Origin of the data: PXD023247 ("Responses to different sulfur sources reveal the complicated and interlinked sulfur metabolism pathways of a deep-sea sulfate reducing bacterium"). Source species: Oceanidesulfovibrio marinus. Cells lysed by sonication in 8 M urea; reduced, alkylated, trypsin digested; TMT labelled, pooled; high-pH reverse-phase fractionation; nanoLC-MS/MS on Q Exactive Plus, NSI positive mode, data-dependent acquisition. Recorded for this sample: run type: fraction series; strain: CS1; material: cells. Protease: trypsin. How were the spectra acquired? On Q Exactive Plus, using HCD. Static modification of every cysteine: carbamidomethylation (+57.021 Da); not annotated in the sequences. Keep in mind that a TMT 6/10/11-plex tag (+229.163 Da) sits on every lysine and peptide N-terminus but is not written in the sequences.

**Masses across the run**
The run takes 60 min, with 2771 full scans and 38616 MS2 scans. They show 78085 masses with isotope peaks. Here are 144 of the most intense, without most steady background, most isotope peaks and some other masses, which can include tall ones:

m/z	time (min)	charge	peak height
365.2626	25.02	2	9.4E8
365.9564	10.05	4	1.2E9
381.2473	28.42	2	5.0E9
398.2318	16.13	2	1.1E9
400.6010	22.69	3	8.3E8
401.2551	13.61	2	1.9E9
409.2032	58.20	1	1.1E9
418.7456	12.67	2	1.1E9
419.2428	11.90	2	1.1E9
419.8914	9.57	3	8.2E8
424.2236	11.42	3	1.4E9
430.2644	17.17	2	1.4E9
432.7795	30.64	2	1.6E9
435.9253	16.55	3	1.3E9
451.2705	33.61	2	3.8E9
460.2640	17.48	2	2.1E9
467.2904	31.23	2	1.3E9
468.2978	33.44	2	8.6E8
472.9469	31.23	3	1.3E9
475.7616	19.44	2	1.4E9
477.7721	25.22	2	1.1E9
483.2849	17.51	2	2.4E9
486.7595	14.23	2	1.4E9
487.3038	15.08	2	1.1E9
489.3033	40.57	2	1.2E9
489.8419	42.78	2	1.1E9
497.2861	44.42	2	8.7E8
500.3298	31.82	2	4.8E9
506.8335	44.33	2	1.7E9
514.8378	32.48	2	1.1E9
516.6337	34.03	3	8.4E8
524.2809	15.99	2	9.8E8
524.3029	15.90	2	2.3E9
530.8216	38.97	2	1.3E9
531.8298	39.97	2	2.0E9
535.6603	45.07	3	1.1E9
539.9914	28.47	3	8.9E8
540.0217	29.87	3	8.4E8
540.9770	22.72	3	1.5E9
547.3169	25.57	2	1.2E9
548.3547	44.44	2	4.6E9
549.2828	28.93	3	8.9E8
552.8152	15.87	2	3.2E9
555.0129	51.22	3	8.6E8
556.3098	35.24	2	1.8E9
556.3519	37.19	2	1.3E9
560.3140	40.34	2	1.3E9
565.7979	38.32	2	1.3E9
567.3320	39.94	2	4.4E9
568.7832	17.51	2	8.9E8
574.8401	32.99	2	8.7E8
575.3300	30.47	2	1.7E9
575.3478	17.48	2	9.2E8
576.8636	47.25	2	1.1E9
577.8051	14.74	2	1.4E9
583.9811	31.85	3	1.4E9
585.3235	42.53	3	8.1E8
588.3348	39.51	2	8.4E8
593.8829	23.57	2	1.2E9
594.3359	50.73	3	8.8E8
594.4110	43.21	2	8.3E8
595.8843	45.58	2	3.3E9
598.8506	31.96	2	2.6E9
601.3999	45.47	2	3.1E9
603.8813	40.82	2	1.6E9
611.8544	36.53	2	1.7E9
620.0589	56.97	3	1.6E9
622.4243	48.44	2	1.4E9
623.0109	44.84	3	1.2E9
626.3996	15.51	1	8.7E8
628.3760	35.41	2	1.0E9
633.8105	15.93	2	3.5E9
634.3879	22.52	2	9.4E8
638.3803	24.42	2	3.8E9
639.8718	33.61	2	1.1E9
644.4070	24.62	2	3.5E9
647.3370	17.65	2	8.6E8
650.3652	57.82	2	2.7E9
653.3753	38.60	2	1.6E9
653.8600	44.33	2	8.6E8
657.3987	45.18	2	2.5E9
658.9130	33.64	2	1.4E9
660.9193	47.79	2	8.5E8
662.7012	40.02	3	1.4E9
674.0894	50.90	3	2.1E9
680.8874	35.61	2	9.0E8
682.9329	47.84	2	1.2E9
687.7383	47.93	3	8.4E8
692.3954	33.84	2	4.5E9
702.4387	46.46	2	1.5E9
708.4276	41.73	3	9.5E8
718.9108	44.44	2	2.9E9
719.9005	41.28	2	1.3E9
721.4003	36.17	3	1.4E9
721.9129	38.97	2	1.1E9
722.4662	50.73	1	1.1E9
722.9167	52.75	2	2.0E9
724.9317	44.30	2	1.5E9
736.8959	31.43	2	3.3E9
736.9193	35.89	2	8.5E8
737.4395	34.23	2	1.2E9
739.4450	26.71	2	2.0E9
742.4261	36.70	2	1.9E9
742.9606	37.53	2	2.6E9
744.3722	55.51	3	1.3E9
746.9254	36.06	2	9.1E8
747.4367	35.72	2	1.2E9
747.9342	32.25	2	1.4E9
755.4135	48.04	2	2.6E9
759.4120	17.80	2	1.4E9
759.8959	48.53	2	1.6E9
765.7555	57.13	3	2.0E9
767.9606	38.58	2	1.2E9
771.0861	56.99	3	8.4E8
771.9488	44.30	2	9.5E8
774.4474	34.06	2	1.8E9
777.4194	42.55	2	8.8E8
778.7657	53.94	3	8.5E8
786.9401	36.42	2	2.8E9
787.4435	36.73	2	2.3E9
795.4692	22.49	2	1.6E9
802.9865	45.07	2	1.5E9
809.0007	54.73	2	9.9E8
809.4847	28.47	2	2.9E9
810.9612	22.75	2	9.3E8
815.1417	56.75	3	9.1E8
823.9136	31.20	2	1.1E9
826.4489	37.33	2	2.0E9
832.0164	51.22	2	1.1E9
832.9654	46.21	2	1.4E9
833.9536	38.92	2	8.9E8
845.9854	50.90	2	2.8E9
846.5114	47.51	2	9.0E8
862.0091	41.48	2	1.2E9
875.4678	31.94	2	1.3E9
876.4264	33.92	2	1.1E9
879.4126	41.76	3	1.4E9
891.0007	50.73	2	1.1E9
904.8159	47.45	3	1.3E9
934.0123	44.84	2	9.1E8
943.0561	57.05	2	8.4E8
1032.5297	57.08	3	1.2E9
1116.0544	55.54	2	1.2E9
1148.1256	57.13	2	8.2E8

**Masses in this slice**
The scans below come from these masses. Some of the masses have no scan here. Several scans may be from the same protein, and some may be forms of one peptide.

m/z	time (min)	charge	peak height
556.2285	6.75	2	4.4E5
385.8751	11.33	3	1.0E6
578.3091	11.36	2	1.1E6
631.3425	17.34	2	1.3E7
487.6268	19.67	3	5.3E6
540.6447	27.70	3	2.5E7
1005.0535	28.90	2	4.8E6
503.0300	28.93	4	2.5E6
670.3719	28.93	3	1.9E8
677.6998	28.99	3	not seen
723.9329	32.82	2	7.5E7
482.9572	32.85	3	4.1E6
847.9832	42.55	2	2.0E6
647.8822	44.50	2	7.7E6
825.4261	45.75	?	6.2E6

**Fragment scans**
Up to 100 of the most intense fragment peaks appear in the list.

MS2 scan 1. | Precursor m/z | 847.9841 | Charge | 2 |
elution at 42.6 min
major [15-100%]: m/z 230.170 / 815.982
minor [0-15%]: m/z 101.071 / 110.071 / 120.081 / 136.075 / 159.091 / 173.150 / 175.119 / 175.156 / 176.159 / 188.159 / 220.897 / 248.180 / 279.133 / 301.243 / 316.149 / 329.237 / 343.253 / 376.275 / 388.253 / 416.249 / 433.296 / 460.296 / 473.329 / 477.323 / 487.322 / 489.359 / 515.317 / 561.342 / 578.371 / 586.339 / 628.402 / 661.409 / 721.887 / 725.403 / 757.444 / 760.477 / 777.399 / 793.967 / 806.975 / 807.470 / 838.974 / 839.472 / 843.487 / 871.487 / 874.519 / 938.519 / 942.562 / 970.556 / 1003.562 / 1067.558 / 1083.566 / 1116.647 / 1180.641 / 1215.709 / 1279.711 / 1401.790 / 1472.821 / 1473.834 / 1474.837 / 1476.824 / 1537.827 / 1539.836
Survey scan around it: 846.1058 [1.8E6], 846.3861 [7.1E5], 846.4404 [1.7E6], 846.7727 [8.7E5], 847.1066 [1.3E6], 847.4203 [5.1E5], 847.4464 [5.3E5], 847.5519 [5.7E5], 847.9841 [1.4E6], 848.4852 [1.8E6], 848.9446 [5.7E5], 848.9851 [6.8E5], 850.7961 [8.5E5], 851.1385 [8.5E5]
Identified fragments:
376.275: y1 +K
477.323: y2 +T
578.371: y3 +T
725.403: y4 +M(ox)
938.519: y6 +NV
1067.558: y7 +E
1180.641: y8 +L
1279.711: y9 +V
416.249: b1 +W
515.317: b2 +V
628.402: b3 +L
757.444: b4 +E
871.487: b5 +N
970.556: b6 +V
460.296: y2-17
561.342: y3-17
661.409: y4-64
760.477: y5-64
874.519: y6-64
1003.562: y7-64
1116.647: y8-64
1215.709: y9-64
388.253: a1
487.322: a2
843.487: a5
942.562: a6
815.982: p-64^2+
838.974: p-18^2+
839.472: p-17^2+
159.091: imm(W)
230.170: cleaved tag
Possible identities:
1. WVLENVM(ox)TTK 0.99

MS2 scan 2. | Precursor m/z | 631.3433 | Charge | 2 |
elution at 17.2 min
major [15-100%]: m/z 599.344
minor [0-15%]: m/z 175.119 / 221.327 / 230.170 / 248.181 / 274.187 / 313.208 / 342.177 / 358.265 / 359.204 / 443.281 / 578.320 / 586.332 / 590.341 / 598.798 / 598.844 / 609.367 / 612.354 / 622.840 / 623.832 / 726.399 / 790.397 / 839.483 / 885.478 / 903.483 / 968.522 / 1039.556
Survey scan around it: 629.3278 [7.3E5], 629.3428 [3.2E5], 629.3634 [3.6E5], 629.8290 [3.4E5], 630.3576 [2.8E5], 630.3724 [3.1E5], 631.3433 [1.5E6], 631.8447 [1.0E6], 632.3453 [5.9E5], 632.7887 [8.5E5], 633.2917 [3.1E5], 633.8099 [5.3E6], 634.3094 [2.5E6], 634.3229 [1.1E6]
Identified fragments:
175.119: y1 +R
359.204: y3 +PS
586.332: y5 +NI
885.478: y8 +VAE
790.397: b5
903.483: b6 +I
342.177: y3-17
612.354: b4-64
726.399: b5-64
839.483: b6-64
599.344: p-64^2+
230.170: cleaved tag
Possible identities:
1. M(ox)VAENIPSR 0.90

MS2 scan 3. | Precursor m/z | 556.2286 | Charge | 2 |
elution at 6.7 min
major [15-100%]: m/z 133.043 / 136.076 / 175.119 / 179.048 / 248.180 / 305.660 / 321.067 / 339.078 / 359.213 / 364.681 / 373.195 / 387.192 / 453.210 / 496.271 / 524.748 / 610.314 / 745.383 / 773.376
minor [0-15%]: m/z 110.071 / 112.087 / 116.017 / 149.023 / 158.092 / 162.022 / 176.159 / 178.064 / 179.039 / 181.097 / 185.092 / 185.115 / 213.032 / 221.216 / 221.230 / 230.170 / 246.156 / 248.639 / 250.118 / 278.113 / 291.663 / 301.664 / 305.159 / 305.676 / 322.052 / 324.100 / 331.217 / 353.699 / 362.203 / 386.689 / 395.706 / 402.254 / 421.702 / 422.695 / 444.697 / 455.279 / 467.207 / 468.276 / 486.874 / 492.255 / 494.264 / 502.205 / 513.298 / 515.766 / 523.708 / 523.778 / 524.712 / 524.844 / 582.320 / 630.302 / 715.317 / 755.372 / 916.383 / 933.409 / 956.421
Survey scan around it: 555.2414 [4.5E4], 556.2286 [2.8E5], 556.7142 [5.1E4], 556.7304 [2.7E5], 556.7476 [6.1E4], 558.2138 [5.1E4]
Identified fragments: no ion series assigned
Possible identities: no confident match

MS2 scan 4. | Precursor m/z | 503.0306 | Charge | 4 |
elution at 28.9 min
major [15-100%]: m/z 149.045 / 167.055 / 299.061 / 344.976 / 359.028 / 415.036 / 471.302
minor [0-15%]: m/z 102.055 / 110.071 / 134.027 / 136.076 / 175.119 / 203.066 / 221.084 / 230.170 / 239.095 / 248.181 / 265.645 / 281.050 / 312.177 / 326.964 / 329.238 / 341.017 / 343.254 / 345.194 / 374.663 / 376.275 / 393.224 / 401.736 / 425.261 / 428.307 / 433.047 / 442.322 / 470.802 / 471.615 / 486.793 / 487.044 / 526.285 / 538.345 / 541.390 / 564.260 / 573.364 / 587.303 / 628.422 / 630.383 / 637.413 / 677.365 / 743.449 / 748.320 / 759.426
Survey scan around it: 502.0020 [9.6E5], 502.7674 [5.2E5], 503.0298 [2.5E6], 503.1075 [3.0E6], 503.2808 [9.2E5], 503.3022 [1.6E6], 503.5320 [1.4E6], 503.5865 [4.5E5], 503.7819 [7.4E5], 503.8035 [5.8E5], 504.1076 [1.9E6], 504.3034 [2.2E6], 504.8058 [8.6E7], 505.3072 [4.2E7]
Identified fragments:
175.119: y1 +R
312.177: y2 +H
425.261: y3 +I
538.345: y4 +I
637.413: y5 +V
526.285: y9^2+
329.238: b1 +V
428.307: b2 +V
541.390: b3 +I
628.422: b4 +S
743.449: b5 +D
110.071: imm(H)
230.170: cleaved tag
Possible identities:
1. VVISDSQGDNQVIIHR 0.90

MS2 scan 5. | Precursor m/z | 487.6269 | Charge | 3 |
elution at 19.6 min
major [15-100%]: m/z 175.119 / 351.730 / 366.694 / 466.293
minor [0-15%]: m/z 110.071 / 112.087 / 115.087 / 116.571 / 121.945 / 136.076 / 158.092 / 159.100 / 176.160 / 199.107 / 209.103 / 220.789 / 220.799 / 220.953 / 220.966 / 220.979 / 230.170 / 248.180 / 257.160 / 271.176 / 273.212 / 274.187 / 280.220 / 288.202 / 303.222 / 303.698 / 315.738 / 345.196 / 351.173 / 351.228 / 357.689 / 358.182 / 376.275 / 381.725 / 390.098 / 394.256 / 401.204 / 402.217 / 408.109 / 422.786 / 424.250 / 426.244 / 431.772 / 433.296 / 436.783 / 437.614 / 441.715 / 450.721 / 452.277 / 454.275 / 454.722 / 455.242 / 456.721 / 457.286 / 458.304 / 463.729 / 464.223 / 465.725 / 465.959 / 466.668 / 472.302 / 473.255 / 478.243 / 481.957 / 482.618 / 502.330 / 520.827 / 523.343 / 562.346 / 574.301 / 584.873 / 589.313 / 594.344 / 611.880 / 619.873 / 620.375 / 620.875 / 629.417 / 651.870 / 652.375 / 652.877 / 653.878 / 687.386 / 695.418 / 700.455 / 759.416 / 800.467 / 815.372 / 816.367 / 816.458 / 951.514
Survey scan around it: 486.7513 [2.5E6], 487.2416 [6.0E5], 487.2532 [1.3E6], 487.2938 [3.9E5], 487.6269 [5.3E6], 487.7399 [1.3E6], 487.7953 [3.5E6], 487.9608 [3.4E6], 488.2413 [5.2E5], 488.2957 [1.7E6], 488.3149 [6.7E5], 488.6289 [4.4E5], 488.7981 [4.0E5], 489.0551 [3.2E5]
Identified fragments: no ion series assigned
Possible identities: unknown

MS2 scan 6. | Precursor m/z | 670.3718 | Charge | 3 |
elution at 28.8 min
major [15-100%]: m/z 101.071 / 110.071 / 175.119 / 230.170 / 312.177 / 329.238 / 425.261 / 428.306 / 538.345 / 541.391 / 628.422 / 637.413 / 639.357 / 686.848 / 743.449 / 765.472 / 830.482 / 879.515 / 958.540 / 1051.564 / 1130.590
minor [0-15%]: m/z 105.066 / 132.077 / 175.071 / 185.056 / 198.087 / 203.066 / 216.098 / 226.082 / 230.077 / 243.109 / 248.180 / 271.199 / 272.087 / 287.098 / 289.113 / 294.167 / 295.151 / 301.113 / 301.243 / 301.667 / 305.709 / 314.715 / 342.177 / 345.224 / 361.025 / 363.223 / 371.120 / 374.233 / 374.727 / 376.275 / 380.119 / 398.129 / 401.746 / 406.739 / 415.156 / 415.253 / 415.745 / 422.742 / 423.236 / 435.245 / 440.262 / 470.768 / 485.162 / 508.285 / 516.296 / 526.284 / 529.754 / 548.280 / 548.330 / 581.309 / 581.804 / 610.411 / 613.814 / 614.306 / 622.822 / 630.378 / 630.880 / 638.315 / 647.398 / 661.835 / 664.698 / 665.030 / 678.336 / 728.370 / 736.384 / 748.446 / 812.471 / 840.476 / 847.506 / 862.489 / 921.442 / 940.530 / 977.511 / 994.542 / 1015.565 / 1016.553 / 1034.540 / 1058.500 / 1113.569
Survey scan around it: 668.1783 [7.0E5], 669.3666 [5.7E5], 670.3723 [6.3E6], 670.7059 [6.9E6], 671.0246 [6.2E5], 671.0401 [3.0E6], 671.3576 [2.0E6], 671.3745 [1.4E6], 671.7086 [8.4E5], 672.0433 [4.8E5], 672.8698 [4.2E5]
The same neutral mass as scan 4, at another charge and at about the same time. Recurring here: scan 4's b4, b5, y1, y2, y3, y4, y5 and y9^2+.
Identified fragments:
175.119: y1 +R
312.177: y2 +H
425.261: y3 +I
538.345: y4 +I
637.413: y5 +V
765.472: y6 +Q
879.515: y7 +N
440.262: y7^2+
994.542: y8 +D
1051.564: y9 +G
526.284: y9^2+
329.238: b1 +V
428.306: b2 +V
541.391: b3 +I
628.422: b4 +S
743.449: b5 +D
830.482: b6 +S
958.540: b7 +Q
1015.565: b8 +G
1130.590: b9 +D
294.167: y2-18
295.151: y2-17
748.446: y6-17
374.727: y6-17^2+
862.489: y7-17
977.511: y8-17
1034.540: y9-17
581.309: y10-18^2+
581.804: y10-17^2+
610.411: b4-18
812.471: b6-18
940.530: b7-18
1113.569: b9-17
301.243: a1
664.698: p-17^3+
175.071: int SD-28
185.056: int SD-18
198.087: int SQ-18
203.066: int SD
216.098: int SQ
230.077: int DN
243.109: int NQ
287.098: int GDN
301.113: int QGD
342.177: int NQV
415.156: int QGDN
101.071: imm(Q)
110.071: imm(H)
230.170: cleaved tag
665.030: p-17^3+ 13C
Possible identities:
1. VVISDSQGDNQVIIHR 0.99
Looks chimeric with: TGQPGVAIHDQFADVAR (3+, m/z 671.02): y3 345.224, b3 516.296, b7 840.476, y8 921.442, y9 1058.500

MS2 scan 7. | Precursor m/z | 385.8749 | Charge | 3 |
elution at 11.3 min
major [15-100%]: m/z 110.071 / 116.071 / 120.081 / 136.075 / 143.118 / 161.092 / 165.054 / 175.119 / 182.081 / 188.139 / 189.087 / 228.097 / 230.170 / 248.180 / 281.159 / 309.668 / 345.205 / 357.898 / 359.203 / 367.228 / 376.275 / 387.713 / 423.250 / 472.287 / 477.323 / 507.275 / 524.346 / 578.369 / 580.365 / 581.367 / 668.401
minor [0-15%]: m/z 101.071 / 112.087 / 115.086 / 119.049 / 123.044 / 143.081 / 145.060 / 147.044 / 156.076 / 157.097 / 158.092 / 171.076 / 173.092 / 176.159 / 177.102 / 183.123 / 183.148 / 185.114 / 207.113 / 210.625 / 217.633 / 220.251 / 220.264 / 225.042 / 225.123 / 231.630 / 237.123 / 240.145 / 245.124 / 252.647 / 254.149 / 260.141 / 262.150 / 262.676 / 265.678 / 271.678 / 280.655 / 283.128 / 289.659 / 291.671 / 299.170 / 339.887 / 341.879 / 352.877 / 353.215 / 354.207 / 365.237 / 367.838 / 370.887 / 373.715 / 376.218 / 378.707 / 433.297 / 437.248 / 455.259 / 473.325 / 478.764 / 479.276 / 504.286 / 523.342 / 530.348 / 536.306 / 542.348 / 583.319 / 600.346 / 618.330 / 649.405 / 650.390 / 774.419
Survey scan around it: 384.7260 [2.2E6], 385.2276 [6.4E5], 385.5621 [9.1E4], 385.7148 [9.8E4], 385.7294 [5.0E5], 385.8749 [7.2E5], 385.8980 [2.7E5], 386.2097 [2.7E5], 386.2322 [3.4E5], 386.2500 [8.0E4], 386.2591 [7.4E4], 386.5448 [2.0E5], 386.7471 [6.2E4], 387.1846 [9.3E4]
Identified fragments:
182.081: y1 +Y
283.128: y2 +T
367.228: b1 +H
504.286: b2 +H
252.647: b2^2+
281.159: b3^2+ +G
618.330: b4 +G
309.668: b4^2+
359.203: b5^2+ +V
774.419: b6 +G
387.713: b6^2+
437.248: b7^2+ +V
378.707: b6-18^2+
478.764: b8-18^2+
110.071: imm(H)
136.075: imm(Y)
230.170: cleaved tag
Possible identities:
1. HHGGVGVTY 0.99

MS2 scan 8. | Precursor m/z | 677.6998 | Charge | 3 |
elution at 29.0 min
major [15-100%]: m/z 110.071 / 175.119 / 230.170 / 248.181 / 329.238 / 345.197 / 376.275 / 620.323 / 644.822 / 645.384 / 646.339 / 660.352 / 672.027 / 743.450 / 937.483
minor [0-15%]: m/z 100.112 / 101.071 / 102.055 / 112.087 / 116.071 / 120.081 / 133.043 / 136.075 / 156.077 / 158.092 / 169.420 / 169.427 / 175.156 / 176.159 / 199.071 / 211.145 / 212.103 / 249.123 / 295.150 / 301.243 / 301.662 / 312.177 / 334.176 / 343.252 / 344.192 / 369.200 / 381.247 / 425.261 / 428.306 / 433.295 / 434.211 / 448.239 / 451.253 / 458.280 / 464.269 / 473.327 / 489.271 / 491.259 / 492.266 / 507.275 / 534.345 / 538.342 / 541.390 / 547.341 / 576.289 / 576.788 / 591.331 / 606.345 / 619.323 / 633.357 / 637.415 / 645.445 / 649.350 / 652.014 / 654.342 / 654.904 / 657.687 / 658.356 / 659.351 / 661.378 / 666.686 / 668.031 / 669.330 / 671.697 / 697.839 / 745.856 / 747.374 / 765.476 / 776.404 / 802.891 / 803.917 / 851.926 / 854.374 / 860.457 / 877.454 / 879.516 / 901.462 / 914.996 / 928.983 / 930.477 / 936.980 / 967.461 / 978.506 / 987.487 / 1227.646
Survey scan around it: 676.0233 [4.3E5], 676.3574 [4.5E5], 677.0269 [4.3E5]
Compared with scan 6, this peptide measures about 21.98 Da heavier. The peaks in common include that scan's b5, y1, y2, y3, y4, y5, y6 and y7.
Identified fragments:
175.119: y1 +R
312.177: y2 +H
425.261: y3 +I
538.342: y4 +I
637.415: y5 +V
765.476: y6 +Q
879.516: y7 +N
644.822: y11^2+
745.856: y13^2+ +SD
851.926: y15^2+ +VI
329.238: b1 +V
428.306: b2 +V
541.390: b3 +I
743.450: b5 +SD
928.983: b15^2+
158.092: y1-17
295.150: y2-17
301.243: a1
671.697: p-18^3+
672.027: p-17^3+
101.071: imm(Q)
110.071: imm(H)
112.087: imm(R-17)
230.170: cleaved tag
Possible identities:
1. VVISDSQGDNQVIIHR with a sodium ion in place of a proton (+21.982 Da); the site is not settled 0.90

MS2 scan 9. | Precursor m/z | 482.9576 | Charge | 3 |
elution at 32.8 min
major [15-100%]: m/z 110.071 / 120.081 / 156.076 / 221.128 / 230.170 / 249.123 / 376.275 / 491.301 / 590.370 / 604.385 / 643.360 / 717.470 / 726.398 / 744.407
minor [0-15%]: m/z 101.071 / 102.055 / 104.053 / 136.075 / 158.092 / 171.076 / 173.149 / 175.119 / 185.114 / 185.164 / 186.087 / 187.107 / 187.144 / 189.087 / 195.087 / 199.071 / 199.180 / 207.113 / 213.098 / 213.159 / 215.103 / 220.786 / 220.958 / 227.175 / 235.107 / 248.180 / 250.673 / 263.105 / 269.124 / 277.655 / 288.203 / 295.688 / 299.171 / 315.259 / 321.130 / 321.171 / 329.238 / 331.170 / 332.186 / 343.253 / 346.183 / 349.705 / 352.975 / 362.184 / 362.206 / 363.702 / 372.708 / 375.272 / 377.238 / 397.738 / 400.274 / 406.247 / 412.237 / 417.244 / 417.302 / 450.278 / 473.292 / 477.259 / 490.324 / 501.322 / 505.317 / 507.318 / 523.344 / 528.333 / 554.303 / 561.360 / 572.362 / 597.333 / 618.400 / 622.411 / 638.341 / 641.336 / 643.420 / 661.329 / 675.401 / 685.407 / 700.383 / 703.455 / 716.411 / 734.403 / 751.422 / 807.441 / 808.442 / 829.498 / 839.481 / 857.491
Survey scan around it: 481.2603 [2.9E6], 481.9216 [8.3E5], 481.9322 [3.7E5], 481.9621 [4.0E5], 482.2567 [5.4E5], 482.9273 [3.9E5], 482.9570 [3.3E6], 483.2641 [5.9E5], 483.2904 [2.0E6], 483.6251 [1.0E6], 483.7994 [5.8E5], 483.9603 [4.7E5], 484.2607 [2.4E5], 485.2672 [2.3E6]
Identified fragments:
376.275: y1 +K
491.301: y2 +D
590.370: y3 +V
295.688: y3^2+
703.455: y4 +L
343.253: b1 +L
400.274: b2 +G
528.333: b3 +Q
643.360: b4 +D
744.407: b5 +T
857.491: b6 +L
473.292: y2-18
572.362: y3-18
726.398: b5-18
839.481: b6-18
315.259: a1
716.411: a5
829.498: a6
158.092: int GQ-28
185.164: int LV-28
186.087: int GQ
187.107: int VD-28
213.159: int LV
215.103: int VD
101.071: imm(Q)
230.170: cleaved tag
Possible identities:
1. LGQDTLVDK 0.99

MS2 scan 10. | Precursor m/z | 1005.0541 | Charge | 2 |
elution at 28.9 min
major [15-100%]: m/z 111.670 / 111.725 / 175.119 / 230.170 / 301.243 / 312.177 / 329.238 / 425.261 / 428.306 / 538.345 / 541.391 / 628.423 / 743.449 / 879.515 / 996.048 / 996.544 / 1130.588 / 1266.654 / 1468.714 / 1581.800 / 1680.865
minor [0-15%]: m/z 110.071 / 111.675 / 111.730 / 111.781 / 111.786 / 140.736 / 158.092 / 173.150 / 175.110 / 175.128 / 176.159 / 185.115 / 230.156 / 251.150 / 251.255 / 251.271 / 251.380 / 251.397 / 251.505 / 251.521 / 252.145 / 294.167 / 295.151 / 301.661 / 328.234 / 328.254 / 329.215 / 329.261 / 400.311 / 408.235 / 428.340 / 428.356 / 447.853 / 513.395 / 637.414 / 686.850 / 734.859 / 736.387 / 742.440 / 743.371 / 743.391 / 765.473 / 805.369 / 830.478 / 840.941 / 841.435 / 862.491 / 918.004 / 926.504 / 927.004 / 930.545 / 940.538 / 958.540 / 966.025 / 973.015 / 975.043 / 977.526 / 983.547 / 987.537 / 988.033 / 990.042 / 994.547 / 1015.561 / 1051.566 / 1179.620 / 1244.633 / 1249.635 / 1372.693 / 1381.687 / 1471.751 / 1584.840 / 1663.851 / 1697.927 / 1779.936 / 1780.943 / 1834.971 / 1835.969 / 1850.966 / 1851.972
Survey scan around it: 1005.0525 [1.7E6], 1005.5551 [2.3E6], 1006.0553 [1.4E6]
Same neutral mass as scan 6, in a different charge state and at about the same time. The peaks in common include scan 6's y2, y3, y4, y5, y6, y7, y8 and y9.
Identified fragments:
175.119: y1 +R
312.177: y2 +H
425.261: y3 +I
538.345: y4 +I
637.414: y5 +V
765.473: y6 +Q
879.515: y7 +N
994.547: y8 +D
1051.566: y9 +G
1179.620: y10 +Q
1266.654: y11 +S
1381.687: y12 +D
1468.714: y13 +S
734.859: y13^2+
1581.800: y14 +I
1680.865: y15 +V
840.941: y15^2+
329.238: b1 +V
428.306: b2 +V
541.391: b3 +I
628.423: b4 +S
743.449: b5 +D
830.478: b6 +S
958.540: b7 +Q
1015.561: b8 +G
1130.588: b9 +D
1244.633: b10 +N
1372.693: b11 +Q
1471.751: b12 +V
1584.840: b13 +I
1697.927: b14 +I
1834.971: b15 +H
918.004: b15^2+
158.092: y1-17
294.167: y2-18
295.151: y2-17
408.235: y3-17
862.491: y7-17
1249.635: y11-17
1663.851: y15-17
940.538: b7-18
301.243: a1
400.311: a2
513.395: a3
930.545: a7
996.048: p-18^2+
996.544: p-17^2+
251.150: int IH
110.071: imm(H)
230.170: cleaved tag
1835.969: b15 13C
Possible identities:
1. VVISDSQGDNQVIIHR 0.99

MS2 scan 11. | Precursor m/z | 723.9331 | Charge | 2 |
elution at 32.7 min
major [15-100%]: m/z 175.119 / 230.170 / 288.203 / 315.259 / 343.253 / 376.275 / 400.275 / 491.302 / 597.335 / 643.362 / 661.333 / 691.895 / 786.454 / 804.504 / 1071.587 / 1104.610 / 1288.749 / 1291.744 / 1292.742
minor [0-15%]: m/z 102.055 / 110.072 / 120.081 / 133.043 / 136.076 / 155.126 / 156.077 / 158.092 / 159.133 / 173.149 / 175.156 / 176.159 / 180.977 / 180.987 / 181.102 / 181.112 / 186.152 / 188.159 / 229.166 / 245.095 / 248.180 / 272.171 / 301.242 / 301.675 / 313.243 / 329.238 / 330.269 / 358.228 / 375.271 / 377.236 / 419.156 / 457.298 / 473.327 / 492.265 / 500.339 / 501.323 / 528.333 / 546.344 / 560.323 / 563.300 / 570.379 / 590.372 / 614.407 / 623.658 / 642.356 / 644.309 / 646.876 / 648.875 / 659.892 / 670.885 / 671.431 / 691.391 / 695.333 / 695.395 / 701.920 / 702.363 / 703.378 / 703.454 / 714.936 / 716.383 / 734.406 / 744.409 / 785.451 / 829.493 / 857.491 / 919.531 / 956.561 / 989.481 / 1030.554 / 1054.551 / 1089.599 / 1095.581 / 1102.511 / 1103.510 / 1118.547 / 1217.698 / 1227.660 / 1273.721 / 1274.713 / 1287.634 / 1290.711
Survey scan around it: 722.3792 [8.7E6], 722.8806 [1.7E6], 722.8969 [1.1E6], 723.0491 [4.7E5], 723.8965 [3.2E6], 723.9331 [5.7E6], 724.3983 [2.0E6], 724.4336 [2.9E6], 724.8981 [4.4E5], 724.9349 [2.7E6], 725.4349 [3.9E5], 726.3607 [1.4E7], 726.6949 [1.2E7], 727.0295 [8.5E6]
Same neutral mass as scan 9, at another charge and at about the same time. Shared peaks include scan 9's b3, b4, b5, b6, y1, y2, y3 and y4.
Identified fragments:
376.275: y1 +K
491.302: y2 +D
590.372: y3 +V
703.454: y4 +L
804.504: y5 +T
919.531: y6 +D
1104.610: y8 +GQ
343.253: b1 +L
400.275: b2 +G
528.333: b3 +Q
643.362: b4 +D
744.409: b5 +T
857.491: b6 +L
956.561: b7 +V
1071.587: b8 +D
1030.554: y7-17
1054.551: b8-17
315.259: a1
500.339: a3
829.493: a6
230.170: cleaved tag
Possible identities:
1. LGQDTLVDK 0.99
Looks chimeric with: VATLGDPM(ox)EIR (2+, m/z 723.90): y1 175.119, y2 288.203, b3 501.323, b4 614.407, y5 661.333, b5 671.431, b6 786.454, y10 1118.547

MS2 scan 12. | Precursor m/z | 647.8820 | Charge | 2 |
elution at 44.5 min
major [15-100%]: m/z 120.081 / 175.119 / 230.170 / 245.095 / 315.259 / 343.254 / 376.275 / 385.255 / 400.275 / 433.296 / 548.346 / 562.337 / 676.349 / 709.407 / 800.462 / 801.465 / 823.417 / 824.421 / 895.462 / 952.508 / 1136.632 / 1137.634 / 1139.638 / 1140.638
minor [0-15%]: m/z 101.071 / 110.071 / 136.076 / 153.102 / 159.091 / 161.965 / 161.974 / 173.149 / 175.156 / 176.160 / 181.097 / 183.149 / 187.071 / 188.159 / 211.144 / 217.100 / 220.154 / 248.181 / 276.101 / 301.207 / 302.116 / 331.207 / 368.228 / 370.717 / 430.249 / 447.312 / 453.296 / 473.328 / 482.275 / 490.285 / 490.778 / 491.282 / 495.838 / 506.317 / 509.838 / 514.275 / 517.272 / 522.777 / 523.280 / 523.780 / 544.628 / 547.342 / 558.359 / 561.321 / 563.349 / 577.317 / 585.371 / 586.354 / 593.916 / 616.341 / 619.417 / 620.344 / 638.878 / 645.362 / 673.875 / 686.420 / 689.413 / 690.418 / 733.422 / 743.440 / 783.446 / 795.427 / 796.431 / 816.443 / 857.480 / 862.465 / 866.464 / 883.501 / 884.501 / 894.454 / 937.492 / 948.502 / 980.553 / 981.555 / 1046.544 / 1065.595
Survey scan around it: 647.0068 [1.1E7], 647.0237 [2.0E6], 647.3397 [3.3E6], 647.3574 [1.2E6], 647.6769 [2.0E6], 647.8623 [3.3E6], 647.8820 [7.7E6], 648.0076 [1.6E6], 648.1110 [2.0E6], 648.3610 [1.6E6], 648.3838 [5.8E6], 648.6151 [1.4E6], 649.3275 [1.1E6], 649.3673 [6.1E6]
Identified fragments:
376.275: y1 +K
433.296: y2 +G
562.337: y3 +E
709.407: y4 +F
952.508: y6 +GW
343.254: b1 +I
400.275: b2 +G
586.354: b3 +W
733.422: b4 +F
862.465: b5 +E
315.259: a1
558.359: a3
638.878: p-18^2+
120.081: imm(F)
159.091: imm(W)
230.170: cleaved tag
Possible identities:
1. IGWFEGK 0.99

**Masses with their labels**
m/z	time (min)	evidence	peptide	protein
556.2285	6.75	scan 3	unknown	-
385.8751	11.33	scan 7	HHGGVGVTY	DeoR family transcriptional regulator (A0A6P1ZE29)
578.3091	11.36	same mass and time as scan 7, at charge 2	HHGGVGVTY	DeoR family transcriptional regulator (A0A6P1ZE29)
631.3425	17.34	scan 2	M(ox)VAENIPSR	DeoR family transcriptional regulator (A0A6P1ZE29)
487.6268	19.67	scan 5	unknown	-
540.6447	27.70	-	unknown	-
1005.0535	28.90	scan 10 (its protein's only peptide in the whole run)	VVISDSQGDNQVIIHR	PilZ domain-containing protein (A0ABX6NHD6) (rests on one peptide)
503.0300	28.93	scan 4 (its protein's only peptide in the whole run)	VVISDSQGDNQVIIHR	PilZ domain-containing protein (A0ABX6NHD6) (rests on one peptide)
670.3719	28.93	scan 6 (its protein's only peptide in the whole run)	VVISDSQGDNQVIIHR	PilZ domain-containing protein (A0ABX6NHD6) (rests on one peptide)
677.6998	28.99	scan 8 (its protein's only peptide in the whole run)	VVISDSQGDNQVIIHR with a sodium ion in place of a proton (+21.982 Da); the site is not settled	PilZ domain-containing protein (A0ABX6NHD6) (rests on one peptide)
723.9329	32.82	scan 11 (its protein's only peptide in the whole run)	LGQDTLVDK	rpmI (rests on one peptide)
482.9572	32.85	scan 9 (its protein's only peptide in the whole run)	LGQDTLVDK	rpmI (rests on one peptide)
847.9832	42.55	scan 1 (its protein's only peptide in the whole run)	WVLENVM(ox)TTK	Class I SAM-dependent methyltransferase (A0A6P1ZP06) (rests on one peptide)
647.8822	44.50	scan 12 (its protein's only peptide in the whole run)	IGWFEGK	tsaA (rests on one peptide)
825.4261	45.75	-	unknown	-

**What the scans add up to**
- Scans 2 and 7: 2 peptides of DeoR family transcriptional regulator (DQK91_16800, A0A6P1ZE29). These scans cover residues 43-51 and 75-83 of its 249 residues.